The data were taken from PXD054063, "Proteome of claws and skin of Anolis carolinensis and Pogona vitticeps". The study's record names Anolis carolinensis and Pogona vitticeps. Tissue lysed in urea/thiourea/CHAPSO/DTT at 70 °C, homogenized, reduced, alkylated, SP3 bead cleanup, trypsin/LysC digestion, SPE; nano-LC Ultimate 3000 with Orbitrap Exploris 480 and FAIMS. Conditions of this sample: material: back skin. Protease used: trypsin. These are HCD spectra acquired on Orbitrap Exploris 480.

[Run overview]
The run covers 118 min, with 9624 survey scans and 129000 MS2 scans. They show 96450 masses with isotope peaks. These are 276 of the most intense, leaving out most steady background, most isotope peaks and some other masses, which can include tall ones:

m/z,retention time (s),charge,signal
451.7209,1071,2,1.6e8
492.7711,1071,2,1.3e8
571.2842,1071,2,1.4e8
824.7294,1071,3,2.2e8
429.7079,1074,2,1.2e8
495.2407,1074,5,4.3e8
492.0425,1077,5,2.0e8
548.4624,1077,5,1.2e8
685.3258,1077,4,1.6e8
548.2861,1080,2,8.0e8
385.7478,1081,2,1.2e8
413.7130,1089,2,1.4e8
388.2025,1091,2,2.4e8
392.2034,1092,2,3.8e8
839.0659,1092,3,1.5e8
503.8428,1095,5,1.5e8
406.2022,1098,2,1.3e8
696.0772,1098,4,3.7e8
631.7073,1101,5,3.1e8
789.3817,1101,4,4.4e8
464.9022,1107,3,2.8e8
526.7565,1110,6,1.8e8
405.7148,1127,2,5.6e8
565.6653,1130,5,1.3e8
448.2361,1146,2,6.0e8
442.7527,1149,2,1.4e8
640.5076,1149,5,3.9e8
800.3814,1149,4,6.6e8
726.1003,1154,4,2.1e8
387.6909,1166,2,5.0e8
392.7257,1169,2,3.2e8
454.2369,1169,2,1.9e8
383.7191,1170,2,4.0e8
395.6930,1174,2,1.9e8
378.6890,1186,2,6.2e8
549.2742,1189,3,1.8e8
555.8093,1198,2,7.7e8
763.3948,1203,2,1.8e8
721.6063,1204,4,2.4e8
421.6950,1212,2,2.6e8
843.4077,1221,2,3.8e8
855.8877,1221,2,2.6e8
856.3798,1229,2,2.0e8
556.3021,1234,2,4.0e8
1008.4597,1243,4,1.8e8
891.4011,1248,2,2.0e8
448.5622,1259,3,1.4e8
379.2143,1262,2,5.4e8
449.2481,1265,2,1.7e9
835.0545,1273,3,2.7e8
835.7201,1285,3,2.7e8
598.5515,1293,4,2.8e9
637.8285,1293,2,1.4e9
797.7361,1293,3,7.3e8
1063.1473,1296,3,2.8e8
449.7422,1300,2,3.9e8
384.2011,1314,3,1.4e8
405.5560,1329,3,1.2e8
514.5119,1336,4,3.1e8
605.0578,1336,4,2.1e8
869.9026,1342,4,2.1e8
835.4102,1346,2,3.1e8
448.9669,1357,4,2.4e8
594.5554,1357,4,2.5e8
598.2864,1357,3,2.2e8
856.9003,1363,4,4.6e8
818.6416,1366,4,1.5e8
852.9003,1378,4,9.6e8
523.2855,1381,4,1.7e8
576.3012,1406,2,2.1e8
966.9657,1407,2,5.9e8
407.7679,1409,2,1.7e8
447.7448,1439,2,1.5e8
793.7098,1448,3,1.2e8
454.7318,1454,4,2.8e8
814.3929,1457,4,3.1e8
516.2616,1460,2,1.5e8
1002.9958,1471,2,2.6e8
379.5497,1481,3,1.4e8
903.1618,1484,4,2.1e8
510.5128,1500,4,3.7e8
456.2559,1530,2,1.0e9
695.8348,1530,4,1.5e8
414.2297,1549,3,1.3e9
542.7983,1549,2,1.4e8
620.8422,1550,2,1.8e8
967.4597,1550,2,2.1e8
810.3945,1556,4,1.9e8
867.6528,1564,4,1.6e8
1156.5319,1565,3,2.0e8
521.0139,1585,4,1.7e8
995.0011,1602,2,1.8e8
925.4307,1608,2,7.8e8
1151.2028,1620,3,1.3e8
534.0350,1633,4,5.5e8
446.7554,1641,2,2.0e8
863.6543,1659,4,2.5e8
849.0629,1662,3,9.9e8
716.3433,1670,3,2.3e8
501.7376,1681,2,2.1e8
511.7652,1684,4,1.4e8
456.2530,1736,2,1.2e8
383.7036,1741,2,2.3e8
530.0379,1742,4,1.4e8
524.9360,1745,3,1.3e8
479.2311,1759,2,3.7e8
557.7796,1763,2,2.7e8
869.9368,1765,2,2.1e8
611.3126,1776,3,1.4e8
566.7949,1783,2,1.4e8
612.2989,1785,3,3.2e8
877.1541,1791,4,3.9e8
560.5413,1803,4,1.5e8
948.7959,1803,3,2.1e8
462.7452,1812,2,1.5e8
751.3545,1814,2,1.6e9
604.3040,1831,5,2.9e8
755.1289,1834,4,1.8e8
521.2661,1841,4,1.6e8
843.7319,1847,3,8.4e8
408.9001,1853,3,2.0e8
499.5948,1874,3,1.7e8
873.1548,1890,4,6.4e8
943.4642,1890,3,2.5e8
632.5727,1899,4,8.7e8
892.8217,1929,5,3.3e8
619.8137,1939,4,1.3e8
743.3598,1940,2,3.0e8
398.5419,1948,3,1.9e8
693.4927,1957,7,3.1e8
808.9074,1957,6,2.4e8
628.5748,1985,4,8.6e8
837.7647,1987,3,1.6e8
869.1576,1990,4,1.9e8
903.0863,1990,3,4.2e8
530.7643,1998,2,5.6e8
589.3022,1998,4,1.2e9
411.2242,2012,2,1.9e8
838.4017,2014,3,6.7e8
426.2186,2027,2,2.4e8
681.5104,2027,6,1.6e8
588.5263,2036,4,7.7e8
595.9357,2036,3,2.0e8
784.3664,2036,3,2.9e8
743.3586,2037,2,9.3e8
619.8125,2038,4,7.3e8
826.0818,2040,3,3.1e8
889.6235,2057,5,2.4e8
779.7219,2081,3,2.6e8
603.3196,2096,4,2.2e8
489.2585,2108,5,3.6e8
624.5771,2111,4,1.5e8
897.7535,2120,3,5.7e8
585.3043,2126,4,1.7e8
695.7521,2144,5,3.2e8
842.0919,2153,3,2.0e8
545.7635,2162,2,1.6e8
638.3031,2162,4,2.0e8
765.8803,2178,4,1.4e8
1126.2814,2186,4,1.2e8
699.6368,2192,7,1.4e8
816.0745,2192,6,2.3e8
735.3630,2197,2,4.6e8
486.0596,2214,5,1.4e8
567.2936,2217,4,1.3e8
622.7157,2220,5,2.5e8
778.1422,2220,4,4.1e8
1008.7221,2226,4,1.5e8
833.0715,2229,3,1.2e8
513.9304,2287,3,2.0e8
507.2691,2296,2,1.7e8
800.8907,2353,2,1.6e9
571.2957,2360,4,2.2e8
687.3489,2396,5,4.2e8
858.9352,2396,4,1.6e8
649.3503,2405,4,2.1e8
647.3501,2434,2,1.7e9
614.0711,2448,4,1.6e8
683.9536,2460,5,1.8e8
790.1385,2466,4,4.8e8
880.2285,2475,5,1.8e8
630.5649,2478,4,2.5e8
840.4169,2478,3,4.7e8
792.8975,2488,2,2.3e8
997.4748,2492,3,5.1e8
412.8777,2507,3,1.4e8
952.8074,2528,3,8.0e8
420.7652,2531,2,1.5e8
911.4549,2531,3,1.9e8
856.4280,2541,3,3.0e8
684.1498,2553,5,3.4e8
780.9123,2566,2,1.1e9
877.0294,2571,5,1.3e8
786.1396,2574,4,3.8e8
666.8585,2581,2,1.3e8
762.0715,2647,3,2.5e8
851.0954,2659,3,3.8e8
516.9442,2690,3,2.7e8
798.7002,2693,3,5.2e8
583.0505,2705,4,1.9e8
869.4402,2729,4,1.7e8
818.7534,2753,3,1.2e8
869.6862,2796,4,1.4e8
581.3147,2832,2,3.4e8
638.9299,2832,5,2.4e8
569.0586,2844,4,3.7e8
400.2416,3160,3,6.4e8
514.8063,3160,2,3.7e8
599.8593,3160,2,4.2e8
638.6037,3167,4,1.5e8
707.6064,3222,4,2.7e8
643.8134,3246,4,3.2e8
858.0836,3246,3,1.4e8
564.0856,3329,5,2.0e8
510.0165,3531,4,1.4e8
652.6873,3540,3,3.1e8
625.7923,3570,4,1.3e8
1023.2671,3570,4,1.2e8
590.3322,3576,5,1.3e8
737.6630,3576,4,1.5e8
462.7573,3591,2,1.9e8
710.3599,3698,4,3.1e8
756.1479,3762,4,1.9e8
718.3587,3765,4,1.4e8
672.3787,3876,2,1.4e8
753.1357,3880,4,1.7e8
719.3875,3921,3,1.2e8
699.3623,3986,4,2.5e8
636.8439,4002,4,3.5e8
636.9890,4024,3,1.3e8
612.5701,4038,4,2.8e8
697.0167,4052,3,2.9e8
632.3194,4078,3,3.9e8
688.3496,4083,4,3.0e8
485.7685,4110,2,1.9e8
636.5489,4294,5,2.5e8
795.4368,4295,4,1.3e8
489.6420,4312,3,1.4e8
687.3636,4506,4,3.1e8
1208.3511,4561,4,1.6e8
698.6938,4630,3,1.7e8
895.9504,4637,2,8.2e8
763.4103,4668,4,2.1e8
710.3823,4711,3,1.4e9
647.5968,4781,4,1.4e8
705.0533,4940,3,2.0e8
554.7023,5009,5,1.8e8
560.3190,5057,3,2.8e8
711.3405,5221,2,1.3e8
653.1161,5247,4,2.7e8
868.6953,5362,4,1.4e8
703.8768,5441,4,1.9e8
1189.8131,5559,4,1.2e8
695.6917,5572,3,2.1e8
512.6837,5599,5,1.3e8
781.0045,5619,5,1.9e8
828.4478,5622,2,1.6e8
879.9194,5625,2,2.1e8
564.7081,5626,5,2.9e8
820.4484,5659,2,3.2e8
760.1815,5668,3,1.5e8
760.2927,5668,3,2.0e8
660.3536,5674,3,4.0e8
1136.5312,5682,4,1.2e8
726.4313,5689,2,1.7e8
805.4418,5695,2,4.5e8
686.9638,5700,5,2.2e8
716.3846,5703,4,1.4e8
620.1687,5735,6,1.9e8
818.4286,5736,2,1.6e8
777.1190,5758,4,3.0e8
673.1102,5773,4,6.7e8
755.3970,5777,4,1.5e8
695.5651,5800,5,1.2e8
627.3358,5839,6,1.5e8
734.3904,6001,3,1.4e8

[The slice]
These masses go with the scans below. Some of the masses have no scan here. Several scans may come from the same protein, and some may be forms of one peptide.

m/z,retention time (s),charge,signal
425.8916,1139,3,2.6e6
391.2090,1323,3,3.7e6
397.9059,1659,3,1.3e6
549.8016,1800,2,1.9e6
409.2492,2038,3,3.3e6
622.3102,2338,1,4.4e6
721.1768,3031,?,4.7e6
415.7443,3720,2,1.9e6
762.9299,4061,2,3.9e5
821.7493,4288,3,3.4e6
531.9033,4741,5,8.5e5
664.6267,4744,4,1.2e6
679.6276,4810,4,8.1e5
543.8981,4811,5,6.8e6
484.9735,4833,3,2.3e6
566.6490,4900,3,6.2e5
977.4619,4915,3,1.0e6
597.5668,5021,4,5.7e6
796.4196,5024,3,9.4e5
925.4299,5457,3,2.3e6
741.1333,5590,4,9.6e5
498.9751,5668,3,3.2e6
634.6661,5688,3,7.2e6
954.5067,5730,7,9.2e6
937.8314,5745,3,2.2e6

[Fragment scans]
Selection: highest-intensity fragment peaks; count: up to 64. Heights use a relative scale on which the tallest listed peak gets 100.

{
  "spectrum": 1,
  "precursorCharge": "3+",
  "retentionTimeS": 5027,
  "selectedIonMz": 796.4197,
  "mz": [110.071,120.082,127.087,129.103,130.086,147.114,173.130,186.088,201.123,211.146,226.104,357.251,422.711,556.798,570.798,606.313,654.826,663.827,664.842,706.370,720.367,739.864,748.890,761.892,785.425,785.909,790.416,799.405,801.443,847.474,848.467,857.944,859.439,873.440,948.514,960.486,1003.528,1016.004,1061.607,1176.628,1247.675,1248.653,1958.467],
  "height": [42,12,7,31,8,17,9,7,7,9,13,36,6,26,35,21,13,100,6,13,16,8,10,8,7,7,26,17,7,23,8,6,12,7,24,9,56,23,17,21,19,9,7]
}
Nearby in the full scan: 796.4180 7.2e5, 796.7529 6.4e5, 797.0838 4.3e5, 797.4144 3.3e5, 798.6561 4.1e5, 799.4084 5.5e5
Fragment assignments: 147.114 (y1 +K) | 357.251 (y3 +PL) | 847.474 (y8) | 948.514 (y9 +T) | 1061.607 (y10 +L) | 1176.628 (y11 +D) | 1247.675 (y12 +A) | 1003.528 (b9) | 570.798 (b10²⁺ +H) | 606.313 (b11²⁺ +A) | 663.827 (b12²⁺ +D) | 720.367 (b13²⁺ +L) | 799.405 (b15²⁺ +TG) | 1016.004 (b19²⁺) | 129.103 (y1-H2O) | 130.086 (y1-NH3) | 654.826 (b12-H2O²⁺) | 761.892 (b14-H2O²⁺) | 790.416 (precursor-H2O³⁺) | 186.088 (internal GQ) | 211.146 (internal PL) | 110.071 (imm H) | 120.082 (imm F)
Leading candidate: LGIRDVFSDHADLTGFTGQPLK
Posterior probability: 90%
Not ruled out: none in contention
From: Alpha-1-antiproteinase 2-like (LOC110090680, A0A6J0VH69)

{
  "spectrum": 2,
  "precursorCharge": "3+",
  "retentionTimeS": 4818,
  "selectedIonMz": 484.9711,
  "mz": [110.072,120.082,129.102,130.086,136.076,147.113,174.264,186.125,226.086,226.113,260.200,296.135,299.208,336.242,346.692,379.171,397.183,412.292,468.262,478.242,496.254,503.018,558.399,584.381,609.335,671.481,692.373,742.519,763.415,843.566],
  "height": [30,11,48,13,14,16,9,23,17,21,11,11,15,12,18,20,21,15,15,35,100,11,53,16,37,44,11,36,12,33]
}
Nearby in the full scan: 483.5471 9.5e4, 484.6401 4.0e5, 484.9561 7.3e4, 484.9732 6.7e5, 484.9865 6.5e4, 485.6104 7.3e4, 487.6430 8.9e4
Fragment assignments: 147.113 (y1 +K) | 260.200 (y2 +L) | 558.399 (y5 +GKI) | 671.481 (y6 +L) | 336.242 (y6²⁺) | 742.519 (y7 +A) | 843.566 (y8 +T) | 296.135 (b3 +HGT) | 397.183 (b4 +T) | 496.254 (b5 +V) | 609.335 (b6 +L) | 129.102 (y1-H2O) | 130.086 (y1-NH3) | 379.171 (b4-H2O) | 478.242 (b5-H2O) | 692.373 (b7-H2O) | 346.692 (b7-H2O²⁺) | 763.415 (b8-H2O) | 186.125 (internal GK) | 299.208 (internal LGK) | 412.292 (internal LGKI) | 110.072 (imm H)
Leading candidate: HGTTVLTALGKILK via the M+1 peak
Posterior probability: 99%
Not ruled out: none in contention
From: Myoglobin (MB, A0A6J0T7B6)

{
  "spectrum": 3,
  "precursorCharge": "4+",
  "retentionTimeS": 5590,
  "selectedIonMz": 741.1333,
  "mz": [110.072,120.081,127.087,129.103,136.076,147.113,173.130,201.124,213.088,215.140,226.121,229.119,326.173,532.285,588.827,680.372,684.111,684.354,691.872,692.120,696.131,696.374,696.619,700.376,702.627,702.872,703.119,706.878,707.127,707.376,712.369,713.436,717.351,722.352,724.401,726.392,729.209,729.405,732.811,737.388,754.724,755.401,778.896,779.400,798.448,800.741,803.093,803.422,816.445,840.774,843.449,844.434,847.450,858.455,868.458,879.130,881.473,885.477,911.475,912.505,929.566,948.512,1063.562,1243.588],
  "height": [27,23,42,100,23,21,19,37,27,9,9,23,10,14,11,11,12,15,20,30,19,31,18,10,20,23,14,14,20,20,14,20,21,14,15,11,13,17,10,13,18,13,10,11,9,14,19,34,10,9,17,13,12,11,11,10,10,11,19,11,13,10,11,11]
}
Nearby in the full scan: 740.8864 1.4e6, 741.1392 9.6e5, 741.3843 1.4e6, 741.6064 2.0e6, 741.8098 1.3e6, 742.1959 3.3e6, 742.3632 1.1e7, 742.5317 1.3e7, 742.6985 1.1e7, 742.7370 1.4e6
Fragment assignments: 147.113 (y1 +K) | 717.351 (y6) | 1243.588 (y10) | 722.352 (y12²⁺ +SL) | 778.896 (y13²⁺ +I) | 803.093 (y21³⁺) | 840.774 (y22³⁺ +L) | 879.130 (y23³⁺ +D) | 911.475 (y24³⁺ +P) | 229.119 (b2 +VE) | 326.173 (b3 +P) | 1063.562 (b10) | 532.285 (b10²⁺) | 702.872 (b13²⁺ +EVI) | 129.103 (y1-H2O) | 201.124 (a2) | 110.072 (imm H) | 120.081 (imm F) | 779.400 (y13²⁺ isotope) | 803.422 (y21³⁺ isotope)
Leading candidate: VEPDLPARGQEVIISLFQNHPETQDK via the M+1 peak
Posterior probability: 75%
Not ruled out: another sequence or form, probability 25%
From: Myoglobin (MB, A0A6J0T7B6), if the peptide is right

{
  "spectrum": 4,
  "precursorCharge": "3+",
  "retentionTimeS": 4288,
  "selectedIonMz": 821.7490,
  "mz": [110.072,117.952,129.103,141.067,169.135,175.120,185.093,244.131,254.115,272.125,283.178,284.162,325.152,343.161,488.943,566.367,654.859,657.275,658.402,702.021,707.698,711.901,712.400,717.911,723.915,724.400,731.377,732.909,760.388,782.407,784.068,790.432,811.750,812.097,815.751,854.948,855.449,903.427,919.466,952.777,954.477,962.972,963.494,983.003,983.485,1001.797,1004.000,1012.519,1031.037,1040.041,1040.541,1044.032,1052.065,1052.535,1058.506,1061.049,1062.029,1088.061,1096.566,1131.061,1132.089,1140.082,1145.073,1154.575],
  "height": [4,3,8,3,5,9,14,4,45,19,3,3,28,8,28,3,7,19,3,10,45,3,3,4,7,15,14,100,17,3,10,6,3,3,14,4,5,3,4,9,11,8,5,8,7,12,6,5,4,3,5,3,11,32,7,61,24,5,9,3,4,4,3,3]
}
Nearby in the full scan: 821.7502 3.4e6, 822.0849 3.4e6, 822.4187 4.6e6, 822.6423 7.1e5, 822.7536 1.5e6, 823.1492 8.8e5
Fragment assignments: 175.120 (y1 +R) | 732.909 (y12²⁺) | 790.432 (y13²⁺ +D) | 854.948 (y14²⁺ +E) | 919.466 (y15²⁺ +E) | 962.972 (y16²⁺ +S) | 1012.519 (y17²⁺ +V) | 1061.049 (y18²⁺ +P) | 1096.566 (y19²⁺ +A) | 731.377 (y19³⁺) | 1140.082 (y20²⁺ +S) | 760.388 (y20³⁺) | 784.068 (y21³⁺ +A) | 185.093 (b2 +(+42.01)-AA) | 272.125 (b3 +S) | 343.161 (b4 +A) | 903.427 (b16²⁺) | 1145.073 (b21²⁺) | 723.915 (y12-H2O²⁺) | 724.400 (y12-NH3²⁺) | 954.477 (y16-NH3²⁺) | 1004.000 (y17-NH3²⁺) | 1052.535 (y18-NH3²⁺) | 1088.061 (y19-NH3²⁺) | 1131.061 (y20-H2O²⁺) | 254.115 (b3-H2O) | 325.152 (b4-H2O) | 244.131 (a3) | 815.751 (precursor-H2O³⁺) | 284.162 (internal PVS) | 657.275 (internal PVSEED) | 855.449 (y14²⁺ isotope)
Leading candidate: (+42.01)-AASAPVSEEDPFSRYRSPLVSR
Posterior probability: 99%
Not ruled out: none in contention
From: Adenylosuccinate lyase (ADSL, A0A6J0TBK6)

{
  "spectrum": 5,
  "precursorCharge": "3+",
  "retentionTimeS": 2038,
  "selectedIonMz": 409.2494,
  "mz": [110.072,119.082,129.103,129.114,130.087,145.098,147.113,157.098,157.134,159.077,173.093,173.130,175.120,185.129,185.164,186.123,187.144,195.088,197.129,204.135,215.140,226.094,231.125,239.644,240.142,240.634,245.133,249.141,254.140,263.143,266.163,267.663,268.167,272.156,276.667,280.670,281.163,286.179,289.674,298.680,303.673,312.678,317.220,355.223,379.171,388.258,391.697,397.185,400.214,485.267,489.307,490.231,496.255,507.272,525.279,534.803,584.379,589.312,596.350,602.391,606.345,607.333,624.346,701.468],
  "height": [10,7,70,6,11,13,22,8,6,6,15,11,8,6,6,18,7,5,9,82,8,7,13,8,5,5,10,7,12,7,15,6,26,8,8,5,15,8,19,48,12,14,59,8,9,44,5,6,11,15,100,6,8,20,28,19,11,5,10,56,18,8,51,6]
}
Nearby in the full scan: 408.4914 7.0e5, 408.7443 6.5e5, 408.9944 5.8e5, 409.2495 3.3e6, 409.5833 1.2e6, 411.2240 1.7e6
Fragment assignments: 147.113 (y1 +K) | 204.135 (y2 +G) | 317.220 (y3 +L) | 388.258 (y4 +A) | 489.307 (y5 +T) | 602.391 (y6 +L) | 266.163 (b2 +KH) | 525.279 (b5 +GTT) | 263.143 (b5²⁺) | 624.346 (b6 +V) | 312.678 (b6²⁺) | 129.103 (y1-H2O) | 130.087 (y1-NH3) | 186.123 (y2-H2O) | 584.379 (y6-H2O) | 507.272 (b5-H2O) | 254.140 (b5-H2O²⁺) | 606.345 (b6-H2O) | 303.673 (b6-H2O²⁺) | 596.350 (a6) | 145.098 (internal TA-CO) | 157.134 (internal AL-CO) | 159.077 (internal GT) | 173.093 (internal TA) | 185.129 (internal AL) | 187.144 (internal LT-CO) | 195.088 (internal HG) | 197.129 (internal LT-H2O) | 215.140 (internal LT) | 268.167 (internal LTA-H2O) | 286.179 (internal LTA) | 397.185 (internal HGTT) | 110.072 (imm H)
Leading candidate: KHGTTVLTALGK
Posterior probability: 99%
Not ruled out: none in contention
From: Myoglobin (MB, A0A6J0T7B6)

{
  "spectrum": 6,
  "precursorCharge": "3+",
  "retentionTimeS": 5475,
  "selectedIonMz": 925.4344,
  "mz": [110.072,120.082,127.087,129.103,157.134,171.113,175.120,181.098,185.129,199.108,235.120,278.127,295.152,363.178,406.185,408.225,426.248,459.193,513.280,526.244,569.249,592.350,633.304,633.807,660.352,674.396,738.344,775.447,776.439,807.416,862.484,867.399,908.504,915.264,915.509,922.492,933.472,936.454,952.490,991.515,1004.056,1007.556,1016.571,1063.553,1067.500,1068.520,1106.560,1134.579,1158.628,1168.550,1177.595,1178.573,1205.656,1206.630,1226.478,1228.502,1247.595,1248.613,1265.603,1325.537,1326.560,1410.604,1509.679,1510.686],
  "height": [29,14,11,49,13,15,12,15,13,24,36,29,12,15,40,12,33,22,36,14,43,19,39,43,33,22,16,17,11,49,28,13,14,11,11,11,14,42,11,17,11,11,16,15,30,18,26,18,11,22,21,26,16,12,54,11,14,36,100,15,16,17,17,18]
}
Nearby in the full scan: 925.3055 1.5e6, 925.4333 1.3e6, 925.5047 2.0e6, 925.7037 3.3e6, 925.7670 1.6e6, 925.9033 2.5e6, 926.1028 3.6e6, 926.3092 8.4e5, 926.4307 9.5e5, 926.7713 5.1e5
Fragment assignments: 175.120 (y1 +R) | 426.248 (y4 +PGP) | 513.280 (y5 +S) | 660.352 (y6 +F) | 807.416 (y7 +F) | 936.454 (y8 +E) | 1067.500 (y9 +M) | 1168.550 (y10 +T) | 1265.603 (y11 +P) | 633.304 (y11²⁺) | 185.129 (b2 +AL) | 592.350 (b6) | 1410.604 (b13) | 1509.679 (b14 +V) | 1247.595 (y11-H2O) | 157.134 (a2) | 408.225 (internal PPNV) | 459.193 (internal PTME) | 120.082 (imm F) | 633.807 (y11²⁺ isotope) | 1510.686 (b14 isotope)
Leading candidate: ALPPNVSNEEEDDVPTMEFFSPGPR
Posterior probability: 99%
Not ruled out: none in contention
From: Coagulation factor XIII A chain (F13A1, A0A6J0TAC9)

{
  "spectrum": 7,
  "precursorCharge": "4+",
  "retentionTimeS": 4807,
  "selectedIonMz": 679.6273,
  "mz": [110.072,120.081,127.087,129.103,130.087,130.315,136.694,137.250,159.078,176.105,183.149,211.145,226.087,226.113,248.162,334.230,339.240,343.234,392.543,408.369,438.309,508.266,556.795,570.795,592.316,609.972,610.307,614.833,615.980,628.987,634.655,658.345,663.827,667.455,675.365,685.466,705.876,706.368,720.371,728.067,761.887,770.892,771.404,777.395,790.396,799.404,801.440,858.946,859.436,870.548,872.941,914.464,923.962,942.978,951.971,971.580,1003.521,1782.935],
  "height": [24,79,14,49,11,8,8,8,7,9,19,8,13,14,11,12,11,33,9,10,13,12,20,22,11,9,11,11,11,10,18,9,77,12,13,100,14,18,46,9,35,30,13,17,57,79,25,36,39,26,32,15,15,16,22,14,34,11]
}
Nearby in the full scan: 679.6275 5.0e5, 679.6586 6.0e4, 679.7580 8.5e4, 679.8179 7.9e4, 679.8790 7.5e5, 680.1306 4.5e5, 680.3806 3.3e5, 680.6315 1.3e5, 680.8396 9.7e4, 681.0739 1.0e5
Against scan 1, the neutral mass is about 328.24 Da heavier. The peaks in common include scan 1's b9, b10²⁺, b12²⁺, b13²⁺ and b15²⁺.
Fragment assignments: 248.162 (y2 +TK) | 685.466 (y6) | 343.234 (y6²⁺) | 870.548 (y8 +GQ) | 971.580 (y9 +T) | 1003.521 (b9) | 570.795 (b10²⁺ +H) | 663.827 (b12²⁺ +AD) | 720.371 (b13²⁺ +L) | 770.892 (b14²⁺ +T) | 799.404 (b15²⁺ +G) | 872.941 (b16²⁺ +F) | 615.980 (b17³⁺ +T) | 951.971 (b18²⁺ +G) | 129.103 (y1-H2O) | 130.087 (y1-NH3) | 667.455 (y6-H2O) | 334.230 (y6-H2O²⁺) | 761.887 (b14-H2O²⁺) | 790.396 (b15-H2O²⁺) | 914.464 (b17-H2O²⁺) | 942.978 (b18-H2O²⁺) | 675.365 (precursor-NH3⁴⁺) | 159.078 (internal TG) | 183.149 (internal PL-CO) | 211.145 (internal PL) | 339.240 (internal PLK) | 438.309 (internal PLKV) | 110.072 (imm H) | 120.081 (imm F)
Leading candidate: LGIRDVFSDHADLTGFTGQPLKVTK
Posterior probability: 90%
Not ruled out: none in contention
From: Alpha-1-antiproteinase 2-like (LOC110090680, A0A6J0VH69)

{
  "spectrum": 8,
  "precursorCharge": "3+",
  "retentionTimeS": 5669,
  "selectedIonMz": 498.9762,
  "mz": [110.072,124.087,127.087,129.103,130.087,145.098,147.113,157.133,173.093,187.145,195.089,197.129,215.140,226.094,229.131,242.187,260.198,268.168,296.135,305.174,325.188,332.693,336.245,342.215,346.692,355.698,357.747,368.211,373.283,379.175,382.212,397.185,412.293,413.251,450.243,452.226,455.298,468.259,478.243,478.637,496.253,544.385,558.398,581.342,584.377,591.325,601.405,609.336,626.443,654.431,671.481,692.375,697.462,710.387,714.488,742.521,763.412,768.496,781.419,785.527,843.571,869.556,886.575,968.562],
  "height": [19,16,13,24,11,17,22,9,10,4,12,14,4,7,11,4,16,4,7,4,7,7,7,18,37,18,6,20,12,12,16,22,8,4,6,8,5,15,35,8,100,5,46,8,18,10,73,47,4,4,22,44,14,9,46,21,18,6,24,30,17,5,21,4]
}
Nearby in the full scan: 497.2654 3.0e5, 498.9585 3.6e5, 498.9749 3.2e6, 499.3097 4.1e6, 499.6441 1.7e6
Fragment assignments: 147.113 (y1 +K) | 260.198 (y2 +L) | 373.283 (y3 +I) | 187.145 (y3²⁺) | 544.385 (y4 +K(+43.01)) | 601.405 (y5 +G) | 714.488 (y6 +L) | 357.747 (y6²⁺) | 785.527 (y7 +A) | 886.575 (y8 +T) | 195.089 (b2 +HG) | 296.135 (b3 +T) | 397.185 (b4 +T) | 496.253 (b5 +V) | 609.336 (b6 +L) | 305.174 (b6²⁺) | 710.387 (b7 +T) | 355.698 (b7²⁺) | 781.419 (b8 +A) | 129.103 (y1-H2O) | 130.087 (y1-NH3) | 242.187 (y2-H2O) | 584.377 (y5-NH3) | 697.462 (y6-NH3) | 768.496 (y7-NH3) | 869.556 (y8-NH3) | 379.175 (b4-H2O) | 478.243 (b5-H2O) | 591.325 (b6-H2O) | 692.375 (b7-H2O) | 346.692 (b7-H2O²⁺) | 763.412 (b8-H2O) | 382.212 (b8-H2O²⁺) | 468.259 (a5) | 581.342 (a6) | 145.098 (internal TA-CO) | 173.093 (internal TA) | 197.129 (internal LT-H2O) | 215.140 (internal LT) | 229.131 (internal GK(+43.01)) | 342.215 (internal LGK(+43.01)) | 413.251 (internal ALGK(+43.01)) | 455.298 (internal LGK(+43.01)I) | 110.072 (imm H)
Leading candidate: HGTTVLTALGK(+43.01)ILK
Posterior probability: 90%
Not ruled out: none in contention
From: Myoglobin (MB, A0A6J0T7B6)

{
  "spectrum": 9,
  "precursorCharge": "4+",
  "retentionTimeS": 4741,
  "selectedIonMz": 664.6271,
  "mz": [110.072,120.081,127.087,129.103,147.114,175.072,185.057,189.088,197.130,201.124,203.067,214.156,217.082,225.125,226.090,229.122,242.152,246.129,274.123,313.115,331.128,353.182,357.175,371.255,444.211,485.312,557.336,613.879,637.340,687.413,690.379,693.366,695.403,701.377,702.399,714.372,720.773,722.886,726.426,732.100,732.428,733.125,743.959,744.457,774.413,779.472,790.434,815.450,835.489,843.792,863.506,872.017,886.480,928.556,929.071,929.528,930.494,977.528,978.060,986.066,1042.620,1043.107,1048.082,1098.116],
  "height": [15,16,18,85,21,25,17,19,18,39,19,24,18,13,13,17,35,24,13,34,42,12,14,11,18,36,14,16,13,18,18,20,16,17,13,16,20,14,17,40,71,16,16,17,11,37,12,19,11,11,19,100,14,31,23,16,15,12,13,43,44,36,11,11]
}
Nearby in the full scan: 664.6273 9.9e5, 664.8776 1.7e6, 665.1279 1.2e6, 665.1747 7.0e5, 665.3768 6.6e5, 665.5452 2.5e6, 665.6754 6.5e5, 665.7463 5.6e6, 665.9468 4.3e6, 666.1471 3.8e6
Fragment assignments: 147.114 (y1 +K) | 485.312 (y4 +PLQ) | 371.255 (y6²⁺ +KK) | 557.336 (y9²⁺ +KED) | 613.879 (y10²⁺ +L) | 687.413 (y11²⁺ +F) | 743.959 (y12²⁺ +L) | 779.472 (y13²⁺ +A) | 872.017 (y15²⁺ +GQ) | 928.556 (y16²⁺ +I) | 986.066 (y17²⁺ +D) | 1042.620 (y18²⁺ +L) | 695.403 (y18³⁺) | 203.067 (b2 +DS) | 331.128 (b3 +Q) | 444.211 (b4 +I) | 129.103 (y1-H2O) | 863.506 (y15-NH3²⁺) | 1098.116 (y19-NH3²⁺) | 185.057 (b2-H2O) | 313.115 (b3-H2O) | 175.072 (a2) | 214.156 (internal QI-CO) | 242.152 (internal QI) | 357.175 (internal QLD) | 120.081 (imm F) | 744.457 (y12²⁺ isotope)
Leading candidate: DSQIQLDIGQALFLKEDKKPLQK
Posterior probability: 99%
Not ruled out: none in contention
From: Alpha-1-antiproteinase 2-like (LOC110090680, A0A6J0VH69)

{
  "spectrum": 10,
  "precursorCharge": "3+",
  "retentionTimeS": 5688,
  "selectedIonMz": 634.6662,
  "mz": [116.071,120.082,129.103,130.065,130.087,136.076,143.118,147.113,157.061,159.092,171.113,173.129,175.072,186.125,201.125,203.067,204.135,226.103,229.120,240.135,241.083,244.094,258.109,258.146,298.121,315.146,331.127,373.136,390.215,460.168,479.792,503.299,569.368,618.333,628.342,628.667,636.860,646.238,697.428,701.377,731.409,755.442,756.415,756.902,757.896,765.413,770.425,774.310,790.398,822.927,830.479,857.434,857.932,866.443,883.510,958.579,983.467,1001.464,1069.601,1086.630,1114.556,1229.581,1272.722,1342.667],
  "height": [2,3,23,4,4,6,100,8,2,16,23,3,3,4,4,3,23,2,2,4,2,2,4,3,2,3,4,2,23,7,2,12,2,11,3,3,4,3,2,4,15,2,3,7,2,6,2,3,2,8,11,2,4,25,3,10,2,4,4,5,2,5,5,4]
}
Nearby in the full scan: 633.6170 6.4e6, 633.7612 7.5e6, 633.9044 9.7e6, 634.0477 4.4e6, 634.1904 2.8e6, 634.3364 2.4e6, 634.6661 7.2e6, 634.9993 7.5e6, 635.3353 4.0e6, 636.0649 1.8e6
Fragment assignments: 147.113 (y1 +K) | 204.135 (y2 +G) | 390.215 (y3 +W) | 503.299 (y4 +I) | 618.333 (y5 +D) | 731.409 (y6 +I) | 830.479 (y7 +V) | 958.579 (y8 +K) | 479.792 (y8²⁺) | 1086.630 (y9 +Q) | 1272.722 (y10 +W) | 636.860 (y10²⁺) | 701.377 (y11²⁺ +E) | 765.413 (y12²⁺ +Q) | 822.927 (y13²⁺ +D) | 866.443 (y14²⁺ +S) | 171.113 (b2 +GL) | 258.146 (b3 +S) | 129.103 (y1-H2O) | 130.087 (y1-NH3) | 186.125 (y2-H2O) | 1069.601 (y9-NH3) | 628.342 (y10-NH3²⁺) | 857.434 (y14-H2O²⁺) | 857.932 (y14-NH3²⁺) | 240.135 (b3-H2O) | 143.118 (a2) | 628.667 (precursor-H2O³⁺) | 173.129 (internal LS-CO) | 175.072 (internal SD-CO) | 201.125 (internal LS) | 203.067 (internal SD) | 229.120 (internal ID) | 244.094 (internal DQ) | 258.109 (internal QE) | 315.146 (internal WQ) | 331.127 (internal SDQ) | 373.136 (internal DQE) | 460.168 (internal SDQE) | 159.092 (imm W)
Leading candidate: GLSDQEWQKVIDIWGK
Posterior probability: 99%
Not ruled out: none in contention
From: Myoglobin (MB, A0A6J0T7B6)

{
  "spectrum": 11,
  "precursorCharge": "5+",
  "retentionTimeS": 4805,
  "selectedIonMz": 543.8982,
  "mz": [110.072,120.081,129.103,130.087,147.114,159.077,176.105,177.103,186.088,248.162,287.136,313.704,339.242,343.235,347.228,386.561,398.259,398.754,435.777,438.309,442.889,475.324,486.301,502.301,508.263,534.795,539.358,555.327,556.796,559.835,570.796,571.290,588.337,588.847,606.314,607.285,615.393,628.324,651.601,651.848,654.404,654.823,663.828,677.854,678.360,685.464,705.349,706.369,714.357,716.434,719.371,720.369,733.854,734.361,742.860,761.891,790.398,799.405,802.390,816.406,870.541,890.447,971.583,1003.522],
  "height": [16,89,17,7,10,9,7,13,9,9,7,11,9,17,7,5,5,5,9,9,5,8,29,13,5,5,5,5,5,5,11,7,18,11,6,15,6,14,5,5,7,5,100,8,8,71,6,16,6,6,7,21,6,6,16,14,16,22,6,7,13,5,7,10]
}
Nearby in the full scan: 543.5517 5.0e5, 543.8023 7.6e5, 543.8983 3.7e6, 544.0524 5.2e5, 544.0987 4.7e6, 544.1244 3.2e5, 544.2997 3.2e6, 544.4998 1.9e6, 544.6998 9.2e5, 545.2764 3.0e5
Same neutral mass as scan 7, at another charge and at about the same time. Recurring here: scan 7's b12²⁺, b13²⁺, b15²⁺, y2, y6, y6²⁺, y8 and y9.
Fragment assignments: 147.114 (y1 +K) | 248.162 (y2 +T) | 347.228 (y3 +V) | 475.324 (y4 +K) | 685.464 (y6 +PL) | 343.235 (y6²⁺) | 870.541 (y8 +GQ) | 435.777 (y8²⁺) | 971.583 (y9 +T) | 486.301 (y9²⁺) | 559.835 (y10²⁺ +F) | 555.327 (b5) | 654.404 (b6 +V) | 1003.522 (b9 +FSD) | 570.796 (b10²⁺ +H) | 606.314 (b11²⁺ +A) | 663.828 (b12²⁺ +D) | 442.889 (b12³⁺) | 720.369 (b13²⁺ +L) | 799.405 (b15²⁺ +TG) | 129.103 (y1-H2O) | 130.087 (y1-NH3) | 398.259 (y7-H2O²⁺) | 398.754 (y7-NH3²⁺) | 654.823 (b12-H2O²⁺) | 761.891 (b14-H2O²⁺) | 159.077 (internal TG) | 186.088 (internal GQ) | 287.136 (internal TGQ) | 339.242 (internal PLK) | 438.309 (internal PLKV) | 539.358 (internal PLKVT) | 110.072 (imm H) | 120.081 (imm F)
Leading candidate: LGIRDVFSDHADLTGFTGQPLKVTK
Posterior probability: 99%
Not ruled out: none in contention
From: Alpha-1-antiproteinase 2-like (LOC110090680, A0A6J0VH69)

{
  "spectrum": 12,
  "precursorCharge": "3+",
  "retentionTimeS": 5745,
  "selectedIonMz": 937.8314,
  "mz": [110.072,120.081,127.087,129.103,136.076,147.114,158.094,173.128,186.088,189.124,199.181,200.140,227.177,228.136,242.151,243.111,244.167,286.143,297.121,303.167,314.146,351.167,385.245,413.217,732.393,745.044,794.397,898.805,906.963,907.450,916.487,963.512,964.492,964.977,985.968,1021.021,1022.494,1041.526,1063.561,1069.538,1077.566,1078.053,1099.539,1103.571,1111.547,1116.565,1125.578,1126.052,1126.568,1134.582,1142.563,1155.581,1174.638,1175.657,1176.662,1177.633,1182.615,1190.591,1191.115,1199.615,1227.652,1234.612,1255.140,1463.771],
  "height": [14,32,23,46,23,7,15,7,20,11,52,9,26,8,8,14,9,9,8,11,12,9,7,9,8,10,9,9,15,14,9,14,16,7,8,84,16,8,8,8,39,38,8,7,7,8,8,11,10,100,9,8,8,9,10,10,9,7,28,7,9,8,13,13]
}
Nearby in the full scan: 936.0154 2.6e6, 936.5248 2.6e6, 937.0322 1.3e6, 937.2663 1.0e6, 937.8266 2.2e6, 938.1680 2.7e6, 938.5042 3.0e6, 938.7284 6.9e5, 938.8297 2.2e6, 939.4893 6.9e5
Fragment assignments: 189.124 (y2 +AV) | 303.167 (y3 +N) | 227.177 (b2 +LI) | 385.245 (b4 +AS) | 1227.652 (b11) | 1463.771 (b13 +HV) | 732.393 (b13²⁺) | 906.963 (b16²⁺ +YGE) | 963.512 (b17²⁺ +L) | 1021.021 (b18²⁺ +D) | 1077.566 (b19²⁺ +I) | 1134.582 (b20²⁺ +N) | 1191.115 (b21²⁺ +I) | 1255.140 (b22²⁺ +Q) | 286.143 (y3-NH3) | 413.217 (y4-H2O) | 1111.547 (y10-NH3) | 1125.578 (b20-H2O²⁺) | 1126.052 (b20-NH3²⁺) | 1182.615 (b21-NH3²⁺) | 199.181 (a2) | 158.094 (internal NA-CO) | 186.088 (internal NA) | 200.140 (internal LN-CO) | 228.136 (internal LN) | 242.151 (internal IQ) | 243.111 (internal QN) | 314.146 (internal QNA) | 110.072 (imm H) | 136.076 (imm Y)
Leading candidate: LIASLNC(+57.02)DALRHVYGELDINIQNAV
Posterior probability: 90%
Not ruled out: none in contention
From: Coagulation factor XIII A chain (F13A1, A0A6J0TAC9)

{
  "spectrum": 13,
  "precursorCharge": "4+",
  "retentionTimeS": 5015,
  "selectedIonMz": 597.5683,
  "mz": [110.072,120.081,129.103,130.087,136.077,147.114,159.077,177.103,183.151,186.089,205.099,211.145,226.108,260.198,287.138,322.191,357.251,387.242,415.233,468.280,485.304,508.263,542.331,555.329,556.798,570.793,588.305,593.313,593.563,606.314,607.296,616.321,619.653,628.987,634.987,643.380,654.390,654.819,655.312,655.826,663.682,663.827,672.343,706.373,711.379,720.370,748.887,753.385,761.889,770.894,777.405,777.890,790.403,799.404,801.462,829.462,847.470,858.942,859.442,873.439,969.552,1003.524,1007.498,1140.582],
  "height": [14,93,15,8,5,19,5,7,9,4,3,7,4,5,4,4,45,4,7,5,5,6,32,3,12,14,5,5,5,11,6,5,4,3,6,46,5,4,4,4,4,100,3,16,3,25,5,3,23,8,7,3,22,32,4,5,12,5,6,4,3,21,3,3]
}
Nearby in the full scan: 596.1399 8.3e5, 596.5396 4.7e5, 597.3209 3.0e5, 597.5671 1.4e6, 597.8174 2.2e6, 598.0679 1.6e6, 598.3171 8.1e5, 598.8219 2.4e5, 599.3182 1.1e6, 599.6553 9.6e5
The same neutral mass as scan 1, in a different charge state and at about the same time. Recurring here: that scan's b10²⁺, b11²⁺, b12²⁺, b13²⁺, b15²⁺, y1, y3 and y8.
Fragment assignments: 147.114 (y1 +K) | 260.198 (y2 +L) | 357.251 (y3 +P) | 542.331 (y5 +GQ) | 643.380 (y6 +T) | 322.191 (y6²⁺) | 847.470 (y8 +GF) | 555.329 (b5) | 654.390 (b6 +V) | 801.462 (b7 +F) | 1003.524 (b9 +SD) | 1140.582 (b10 +H) | 570.793 (b10²⁺) | 606.314 (b11²⁺ +A) | 663.827 (b12²⁺ +D) | 720.370 (b13²⁺ +L) | 770.894 (b14²⁺ +T) | 799.404 (b15²⁺ +G) | 634.987 (b18³⁺ +FTG) | 129.103 (y1-H2O) | 130.087 (y1-NH3) | 468.280 (y4-NH3) | 829.462 (y8-H2O) | 415.233 (y8-H2O²⁺) | 654.819 (b12-H2O²⁺) | 655.312 (b12-NH3²⁺) | 761.889 (b14-H2O²⁺) | 790.403 (b15-H2O²⁺) | 1007.498 (b19-NH3²⁺) | 593.313 (precursor-NH3⁴⁺) | 159.077 (internal TG) | 177.103 (internal GF-CO) | 183.151 (internal PL-CO) | 186.089 (internal GQ) | 205.099 (internal GF) | 211.145 (internal PL) | 287.138 (internal TGQ) | 110.072 (imm H) | 120.081 (imm F) | 593.563 (precursor-NH3⁴⁺ isotope)
Leading candidate: LGIRDVFSDHADLTGFTGQPLK
Posterior probability: 99%
Not ruled out: none in contention
From: Alpha-1-antiproteinase 2-like (LOC110090680, A0A6J0VH69)

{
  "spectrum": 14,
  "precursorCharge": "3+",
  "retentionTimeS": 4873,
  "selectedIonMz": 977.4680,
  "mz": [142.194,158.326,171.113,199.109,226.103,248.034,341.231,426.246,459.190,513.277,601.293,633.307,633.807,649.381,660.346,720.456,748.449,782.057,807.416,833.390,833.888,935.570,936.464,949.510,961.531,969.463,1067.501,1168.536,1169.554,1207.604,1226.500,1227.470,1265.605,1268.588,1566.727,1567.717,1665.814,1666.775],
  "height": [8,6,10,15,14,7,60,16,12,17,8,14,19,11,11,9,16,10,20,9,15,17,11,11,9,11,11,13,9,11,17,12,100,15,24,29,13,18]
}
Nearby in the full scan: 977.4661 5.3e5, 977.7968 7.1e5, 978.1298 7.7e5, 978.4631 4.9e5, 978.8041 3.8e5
Relative to scan 6, the neutral mass is about 156.10 Da heavier. The peaks in common include that scan's y5, y6, y7, y8, y9, y10, y11 and y11²⁺. Shifted by that mass: that scan's b2 to 341.231 (b3 here), b6 to 748.449 (b7 here), b13 to 1566.727 (b14 here).
Fragment assignments: 426.246 (y4) | 513.277 (y5 +S) | 660.346 (y6 +F) | 807.416 (y7 +F) | 936.464 (y8 +E) | 1067.501 (y9 +M) | 1168.536 (y10 +T) | 1265.605 (y11 +P) | 633.307 (y11²⁺) | 341.231 (b3 +RAL) | 649.381 (b6 +PPN) | 748.449 (b7 +V) | 949.510 (b9 +SN) | 1207.604 (b11 +EE) | 1566.727 (b14 +EDD) | 833.390 (b15²⁺ +V) | 720.456 (a7) | 171.113 (internal PT-CO) | 199.109 (internal PT) | 459.190 (internal PTME) | 633.807 (y11²⁺ isotope) | 833.888 (b15²⁺ isotope)
Leading candidate: RALPPNVSNEEEDDVPTMEFFSPGPR
Posterior probability: 99%
Not ruled out: none in contention
From: Coagulation factor XIII A chain (F13A1, A0A6J0TAC9)

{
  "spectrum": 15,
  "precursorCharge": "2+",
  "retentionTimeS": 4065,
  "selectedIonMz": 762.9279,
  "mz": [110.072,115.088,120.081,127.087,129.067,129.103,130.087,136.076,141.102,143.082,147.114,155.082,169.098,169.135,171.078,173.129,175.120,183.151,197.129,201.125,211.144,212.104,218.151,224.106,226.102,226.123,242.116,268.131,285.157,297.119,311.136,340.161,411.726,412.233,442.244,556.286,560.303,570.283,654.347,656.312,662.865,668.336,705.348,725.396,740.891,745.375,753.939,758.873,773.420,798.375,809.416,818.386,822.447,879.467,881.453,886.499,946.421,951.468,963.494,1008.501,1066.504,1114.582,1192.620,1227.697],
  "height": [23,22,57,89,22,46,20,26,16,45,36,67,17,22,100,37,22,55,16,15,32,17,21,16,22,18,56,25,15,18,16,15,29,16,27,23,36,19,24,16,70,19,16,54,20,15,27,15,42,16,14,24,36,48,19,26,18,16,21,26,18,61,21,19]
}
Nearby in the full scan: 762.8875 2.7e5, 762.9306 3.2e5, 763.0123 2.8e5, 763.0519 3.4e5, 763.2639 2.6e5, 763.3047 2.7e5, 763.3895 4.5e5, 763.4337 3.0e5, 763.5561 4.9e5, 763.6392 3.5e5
Fragment assignments: 147.114 (y1 +K) | 218.151 (y2 +A) | 560.303 (y5 +DQV) | 773.420 (y7 +NV) | 886.499 (y8 +L) | 1114.582 (y10 +NN) | 662.865 (y12²⁺ +PL) | 201.125 (b2 +SL) | 129.103 (y1-H2O) | 130.087 (y1-NH3) | 654.347 (y12-NH3²⁺) | 173.129 (a2)
Leading candidate: SLPLNNLNVDQVAK
Posterior probability: 95%
Not ruled out: none in contention
From: NADH dehydrogenase [ubiquinone] 1 alpha subcomplex subunit 2 (NDUFA2, A0A6J0U9Y7)

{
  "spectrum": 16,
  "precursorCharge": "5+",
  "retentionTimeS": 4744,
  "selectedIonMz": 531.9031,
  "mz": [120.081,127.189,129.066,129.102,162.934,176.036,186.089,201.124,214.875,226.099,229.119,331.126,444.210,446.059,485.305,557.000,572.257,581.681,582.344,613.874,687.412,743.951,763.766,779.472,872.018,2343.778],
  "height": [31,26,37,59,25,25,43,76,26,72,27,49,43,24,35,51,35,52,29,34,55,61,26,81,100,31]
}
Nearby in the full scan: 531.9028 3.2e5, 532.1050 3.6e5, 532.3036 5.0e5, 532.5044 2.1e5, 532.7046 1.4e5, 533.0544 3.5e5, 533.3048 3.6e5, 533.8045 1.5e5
Same neutral mass as scan 9, at another charge and at about the same time. The peaks in common include scan 9's b3, b4, y4, y10²⁺, y11²⁺, y12²⁺, y13²⁺ and y15²⁺.
Fragment assignments: 485.305 (y4) | 613.874 (y10²⁺) | 687.412 (y11²⁺ +F) | 743.951 (y12²⁺ +L) | 779.472 (y13²⁺ +A) | 872.018 (y15²⁺ +GQ) | 581.681 (y15³⁺) | 331.126 (b3 +DSQ) | 444.210 (b4 +I) | 572.257 (b5 +Q) | 129.102 (y1-H2O) | 186.089 (internal GQ) | 201.124 (internal LD-CO) | 229.119 (internal LD) | 120.081 (imm F)
Leading candidate: DSQIQLDIGQALFLKEDKKPLQK
Posterior probability: 90%
Not ruled out: none in contention
From: Alpha-1-antiproteinase 2-like (LOC110090680, A0A6J0VH69)

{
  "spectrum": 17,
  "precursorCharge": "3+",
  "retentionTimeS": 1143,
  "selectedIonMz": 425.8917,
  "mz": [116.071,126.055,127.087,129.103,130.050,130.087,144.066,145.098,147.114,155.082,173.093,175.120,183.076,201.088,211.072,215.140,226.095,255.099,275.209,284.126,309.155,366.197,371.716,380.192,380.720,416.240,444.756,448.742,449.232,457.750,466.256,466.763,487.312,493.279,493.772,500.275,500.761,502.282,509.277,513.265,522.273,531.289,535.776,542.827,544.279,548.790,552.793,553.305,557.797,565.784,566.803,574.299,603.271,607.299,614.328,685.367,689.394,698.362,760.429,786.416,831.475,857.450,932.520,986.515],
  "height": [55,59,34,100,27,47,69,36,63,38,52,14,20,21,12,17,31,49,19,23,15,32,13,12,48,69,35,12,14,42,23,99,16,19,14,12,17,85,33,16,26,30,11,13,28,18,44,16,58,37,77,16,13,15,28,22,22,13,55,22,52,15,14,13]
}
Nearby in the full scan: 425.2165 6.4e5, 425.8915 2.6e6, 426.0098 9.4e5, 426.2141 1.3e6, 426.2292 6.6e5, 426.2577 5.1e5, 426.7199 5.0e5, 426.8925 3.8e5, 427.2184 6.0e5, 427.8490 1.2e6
Fragment assignments: 147.114 (y1 +K) | 275.209 (y2 +K) | 689.394 (y5 +ERE) | 760.429 (y6 +A) | 380.720 (y6²⁺) | 831.475 (y7 +A) | 416.240 (y7²⁺) | 932.520 (y8 +T) | 466.763 (y8²⁺) | 502.282 (y9²⁺ +A) | 566.803 (y10²⁺ +E) | 144.066 (b1 +(+42.01)-T) | 129.103 (y1-H2O) | 130.087 (y1-NH3) | 371.716 (y6-H2O²⁺) | 493.279 (y9-H2O²⁺) | 493.772 (y9-NH3²⁺) | 557.797 (y10-H2O²⁺) | 255.099 (b2-H2O) | 116.071 (a1) | 145.098 (internal AT-CO) | 155.082 (internal AT-H2O) | 173.093 (internal AT) | 183.076 (internal EA-H2O) | 201.088 (internal EA)
Leading candidate: (+42.01)-TEATAAEREKK
Posterior probability: 99%
Not ruled out: none in contention
From: Coagulation factor XIII A chain (F13A1, A0A6J0TAC9)

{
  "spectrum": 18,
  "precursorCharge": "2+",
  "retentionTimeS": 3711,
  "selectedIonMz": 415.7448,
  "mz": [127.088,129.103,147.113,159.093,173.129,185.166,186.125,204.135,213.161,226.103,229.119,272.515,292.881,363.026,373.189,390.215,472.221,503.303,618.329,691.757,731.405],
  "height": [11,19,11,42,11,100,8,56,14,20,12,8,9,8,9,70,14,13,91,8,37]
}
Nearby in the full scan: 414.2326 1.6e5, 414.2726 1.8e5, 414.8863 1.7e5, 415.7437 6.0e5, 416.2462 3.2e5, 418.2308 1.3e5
Against scan 10, the neutral mass is about 1071.50 Da lighter. Recurring here: scan 10's y1, y2, y3, y4, y5 and y6.
Fragment assignments: 147.113 (y1 +K) | 204.135 (y2 +G) | 390.215 (y3 +W) | 503.303 (y4 +I) | 618.329 (y5 +D) | 731.405 (y6 +I) | 213.161 (b2 +VI) | 129.103 (y1-H2O) | 186.125 (y2-H2O) | 373.189 (y3-NH3) | 185.166 (a2) | 229.119 (internal ID) | 472.221 (internal DIWG) | 159.093 (imm W)
Leading candidate: VIDIWGK
Posterior probability: 99%
Not ruled out: none in contention
From: Myoglobin (MB, A0A6J0T7B6)

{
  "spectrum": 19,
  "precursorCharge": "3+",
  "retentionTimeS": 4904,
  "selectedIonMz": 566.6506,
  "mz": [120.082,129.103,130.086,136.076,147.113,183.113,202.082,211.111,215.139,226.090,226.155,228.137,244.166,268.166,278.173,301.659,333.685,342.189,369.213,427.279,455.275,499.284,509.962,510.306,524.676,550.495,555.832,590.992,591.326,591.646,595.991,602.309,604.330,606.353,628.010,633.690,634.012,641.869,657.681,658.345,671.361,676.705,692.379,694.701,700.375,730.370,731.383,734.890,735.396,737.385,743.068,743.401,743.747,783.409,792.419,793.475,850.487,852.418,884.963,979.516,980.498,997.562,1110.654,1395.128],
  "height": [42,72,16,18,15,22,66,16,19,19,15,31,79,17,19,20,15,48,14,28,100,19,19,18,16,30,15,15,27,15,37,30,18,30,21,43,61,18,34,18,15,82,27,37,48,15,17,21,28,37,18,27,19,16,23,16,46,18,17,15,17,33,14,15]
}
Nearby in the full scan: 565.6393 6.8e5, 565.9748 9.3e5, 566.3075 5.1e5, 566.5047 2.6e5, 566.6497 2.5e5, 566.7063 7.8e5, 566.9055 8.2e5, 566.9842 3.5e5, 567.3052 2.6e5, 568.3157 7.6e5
Fragment assignments: 793.475 (y7) | 850.487 (y8 +G) | 997.562 (y9 +F) | 499.284 (y9²⁺) | 1110.654 (y10 +L) | 555.832 (y10²⁺) | 606.353 (y11²⁺ +T) | 641.869 (y12²⁺ +A) | 692.379 (y13²⁺ +T) | 202.082 (b2 +SN) | 120.082 (imm F)
Leading candidate: SNLTATLFGPHTIIGR
Posterior probability: 99%
Not ruled out: none in contention
From: Superoxide dismutase [Cu-Zn] (SOD3, A0A6J0SID5)

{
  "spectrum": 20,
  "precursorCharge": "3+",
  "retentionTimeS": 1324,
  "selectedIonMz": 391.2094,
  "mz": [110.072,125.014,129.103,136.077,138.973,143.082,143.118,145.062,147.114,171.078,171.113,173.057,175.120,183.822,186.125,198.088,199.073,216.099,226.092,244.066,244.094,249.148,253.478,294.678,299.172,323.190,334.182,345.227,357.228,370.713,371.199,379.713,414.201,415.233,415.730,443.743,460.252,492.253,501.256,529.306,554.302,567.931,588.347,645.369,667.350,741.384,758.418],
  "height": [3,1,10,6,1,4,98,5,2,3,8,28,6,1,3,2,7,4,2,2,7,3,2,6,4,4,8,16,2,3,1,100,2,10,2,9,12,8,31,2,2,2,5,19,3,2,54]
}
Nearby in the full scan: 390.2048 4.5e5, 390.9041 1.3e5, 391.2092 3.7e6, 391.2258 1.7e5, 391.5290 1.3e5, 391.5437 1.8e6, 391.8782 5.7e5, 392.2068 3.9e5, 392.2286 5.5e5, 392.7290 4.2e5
Fragment assignments: 175.120 (y1 +R) | 345.227 (y3 +GL) | 758.418 (y7) | 379.713 (y7²⁺) | 414.201 (b4) | 371.199 (y7-NH3²⁺)
Leading candidate: QGVEADINGLR
Posterior probability: 55%
Not ruled out: another sequence or form, probability 45%

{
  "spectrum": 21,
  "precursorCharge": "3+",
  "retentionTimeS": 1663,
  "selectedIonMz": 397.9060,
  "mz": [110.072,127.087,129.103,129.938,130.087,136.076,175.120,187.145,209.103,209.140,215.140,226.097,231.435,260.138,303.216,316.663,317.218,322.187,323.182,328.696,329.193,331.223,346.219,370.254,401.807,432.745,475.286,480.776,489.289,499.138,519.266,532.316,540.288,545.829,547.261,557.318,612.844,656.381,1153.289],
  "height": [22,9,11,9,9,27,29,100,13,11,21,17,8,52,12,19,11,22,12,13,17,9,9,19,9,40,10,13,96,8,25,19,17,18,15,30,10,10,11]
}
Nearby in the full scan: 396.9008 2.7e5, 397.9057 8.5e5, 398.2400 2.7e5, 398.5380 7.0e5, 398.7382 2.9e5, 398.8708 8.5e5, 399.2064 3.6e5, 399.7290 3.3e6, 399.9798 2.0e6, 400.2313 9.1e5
Fragment assignments: 175.120 (y1 +R) | 331.223 (y2 +R) | 557.318 (y4 +PE) | 656.381 (y5 +V) | 328.696 (y5²⁺) | 432.745 (y7²⁺ +AH) | 489.289 (y8²⁺ +I) | 545.829 (y9²⁺ +L) | 215.140 (b2 +TL) | 540.288 (y4-NH3) | 480.776 (y8-NH3²⁺) | 187.145 (a2) | 209.103 (internal AH) | 322.187 (internal IAH) | 110.072 (imm H)
Leading candidate: TLIAHVPERR
Posterior probability: 99%
Not ruled out: none in contention
From: phosphoenolpyruvate carboxykinase (GTP) (PCK2, A0ABM5EJ49)

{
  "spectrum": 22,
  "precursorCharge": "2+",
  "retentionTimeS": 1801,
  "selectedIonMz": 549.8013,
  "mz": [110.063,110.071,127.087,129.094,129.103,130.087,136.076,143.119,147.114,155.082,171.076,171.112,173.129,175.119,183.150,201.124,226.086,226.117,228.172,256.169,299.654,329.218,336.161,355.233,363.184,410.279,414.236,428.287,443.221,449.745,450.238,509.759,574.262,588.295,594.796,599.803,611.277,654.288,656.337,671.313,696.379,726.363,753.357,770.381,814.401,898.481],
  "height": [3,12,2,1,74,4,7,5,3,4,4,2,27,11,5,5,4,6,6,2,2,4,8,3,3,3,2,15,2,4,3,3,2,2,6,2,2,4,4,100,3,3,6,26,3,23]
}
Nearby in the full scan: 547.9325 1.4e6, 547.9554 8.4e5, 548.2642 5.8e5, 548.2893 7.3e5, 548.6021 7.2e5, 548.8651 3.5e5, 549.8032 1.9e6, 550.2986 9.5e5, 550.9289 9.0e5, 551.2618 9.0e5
Fragment assignments: 175.119 (y1 +R) | 443.221 (y3 +MH) | 574.262 (y4 +M) | 671.313 (y5 +P) | 336.161 (y5²⁺) | 770.381 (y6 +V) | 898.481 (y7 +K) | 449.745 (y7²⁺) | 201.124 (b2 +TV) | 329.218 (b3 +K) | 428.287 (b4 +V) | 654.288 (y5-NH3) | 753.357 (y6-NH3) | 410.279 (b4-H2O) | 173.129 (a2) | 228.172 (internal VK) | 110.071 (imm H)
Leading candidate: TVKVPMMHR
Posterior probability: 99%
Not ruled out: none in contention
From: Alpha-1-antiproteinase 2-like (LOC110090680, A0A6J0VH69)

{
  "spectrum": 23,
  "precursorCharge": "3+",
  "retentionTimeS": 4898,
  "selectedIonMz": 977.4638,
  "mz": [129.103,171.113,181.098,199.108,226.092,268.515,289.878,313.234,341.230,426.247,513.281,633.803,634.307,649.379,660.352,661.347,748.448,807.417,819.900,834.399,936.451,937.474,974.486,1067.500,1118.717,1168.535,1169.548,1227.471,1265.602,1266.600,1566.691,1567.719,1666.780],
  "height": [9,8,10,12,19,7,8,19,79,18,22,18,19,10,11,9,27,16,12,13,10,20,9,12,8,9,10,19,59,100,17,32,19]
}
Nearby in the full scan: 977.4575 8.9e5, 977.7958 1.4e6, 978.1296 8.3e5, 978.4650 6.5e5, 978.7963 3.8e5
The same precursor as scan 14 and at about the same time. Shared peaks include that scan's b7, y4, y5, y6, y7, y8, y9 and y11.
Fragment assignments: 426.247 (y4) | 513.281 (y5 +S) | 660.352 (y6 +F) | 807.417 (y7 +F) | 936.451 (y8 +E) | 1067.500 (y9 +M) | 1265.602 (y11 +PT) | 341.230 (b3 +RAL) | 649.379 (b6 +PPN) | 748.448 (b7 +V) | 313.234 (a3) | 171.113 (internal PT-CO) | 181.098 (internal PT-H2O) | 199.108 (internal PT)
Leading candidate: RALPPNVSNEEEDDVPTMEFFSPGPR
Posterior probability: 90%
Not ruled out: none in contention
From: Coagulation factor XIII A chain (F13A1, A0A6J0TAC9)

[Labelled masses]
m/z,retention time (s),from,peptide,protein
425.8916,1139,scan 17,(+42.01)-TEATAAEREKK,F13A1
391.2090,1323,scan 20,QGVEADINGLR (uncertain),-
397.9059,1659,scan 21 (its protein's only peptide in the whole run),TLIAHVPERR,PCK2 (rests on one peptide)
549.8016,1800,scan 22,TVKVPMMHR,Alpha-1-antiproteinase 2-like (A0A6J0VH69)
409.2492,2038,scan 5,KHGTTVLTALGK,Myoglobin (A0A6J0T7B6)
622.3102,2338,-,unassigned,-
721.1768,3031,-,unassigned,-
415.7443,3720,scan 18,VIDIWGK,Myoglobin (A0A6J0T7B6)
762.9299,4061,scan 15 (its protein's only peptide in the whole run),SLPLNNLNVDQVAK,NDUFA2 (rests on one peptide)
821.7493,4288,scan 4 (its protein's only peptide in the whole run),(+42.01)-AASAPVSEEDPFSRYRSPLVSR,ADSL (rests on one peptide)
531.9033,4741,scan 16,DSQIQLDIGQALFLKEDKKPLQK,Alpha-1-antiproteinase 2-like (A0A6J0VH69)
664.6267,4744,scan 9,DSQIQLDIGQALFLKEDKKPLQK,Alpha-1-antiproteinase 2-like (A0A6J0VH69)
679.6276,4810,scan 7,LGIRDVFSDHADLTGFTGQPLKVTK,Alpha-1-antiproteinase 2-like (A0A6J0VH69)
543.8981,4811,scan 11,LGIRDVFSDHADLTGFTGQPLKVTK,Alpha-1-antiproteinase 2-like (A0A6J0VH69)
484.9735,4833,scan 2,HGTTVLTALGKILK via the M+1 peak,Myoglobin (A0A6J0T7B6)
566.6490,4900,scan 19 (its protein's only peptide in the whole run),SNLTATLFGPHTIIGR,SOD3 (rests on one peptide)
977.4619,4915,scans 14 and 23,RALPPNVSNEEEDDVPTMEFFSPGPR,F13A1
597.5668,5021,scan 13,LGIRDVFSDHADLTGFTGQPLK,Alpha-1-antiproteinase 2-like (A0A6J0VH69)
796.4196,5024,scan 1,LGIRDVFSDHADLTGFTGQPLK,Alpha-1-antiproteinase 2-like (A0A6J0VH69)
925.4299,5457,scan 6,ALPPNVSNEEEDDVPTMEFFSPGPR,F13A1
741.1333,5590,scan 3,VEPDLPARGQEVIISLFQNHPETQDK via the M+1 peak (uncertain),"Myoglobin (A0A6J0T7B6), if the peptide is right"
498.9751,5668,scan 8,HGTTVLTALGK(+43.01)ILK,Myoglobin (A0A6J0T7B6)
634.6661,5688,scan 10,GLSDQEWQKVIDIWGK,Myoglobin (A0A6J0T7B6)
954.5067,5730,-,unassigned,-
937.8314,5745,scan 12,LIASLNC(+57.02)DALRHVYGELDINIQNAV,F13A1

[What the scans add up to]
- Scans 1, 7, 9, 11, 13, 16 and 22: 4 peptides of Alpha-1-antiproteinase 2-like (LOC110090680, A0A6J0VH69). These scans cover residues 118-140, 226-234 and 317-341 of its 404 residues.
- Scans 2, 5, 8, 10 and 18: 4 peptides of Myoglobin (MB, A0A6J0T7B6). These scans cover residues 2-17 and 64-78 of its 154 residues. Scan 3 may belong here too.
- Scans 6, 12, 14, 17 and 23: 4 peptides of Coagulation factor XIII A chain (F13A1, A0A6J0TAC9). These scans cover residues 2-12, 23-48 and 714-738 of its 738 residues.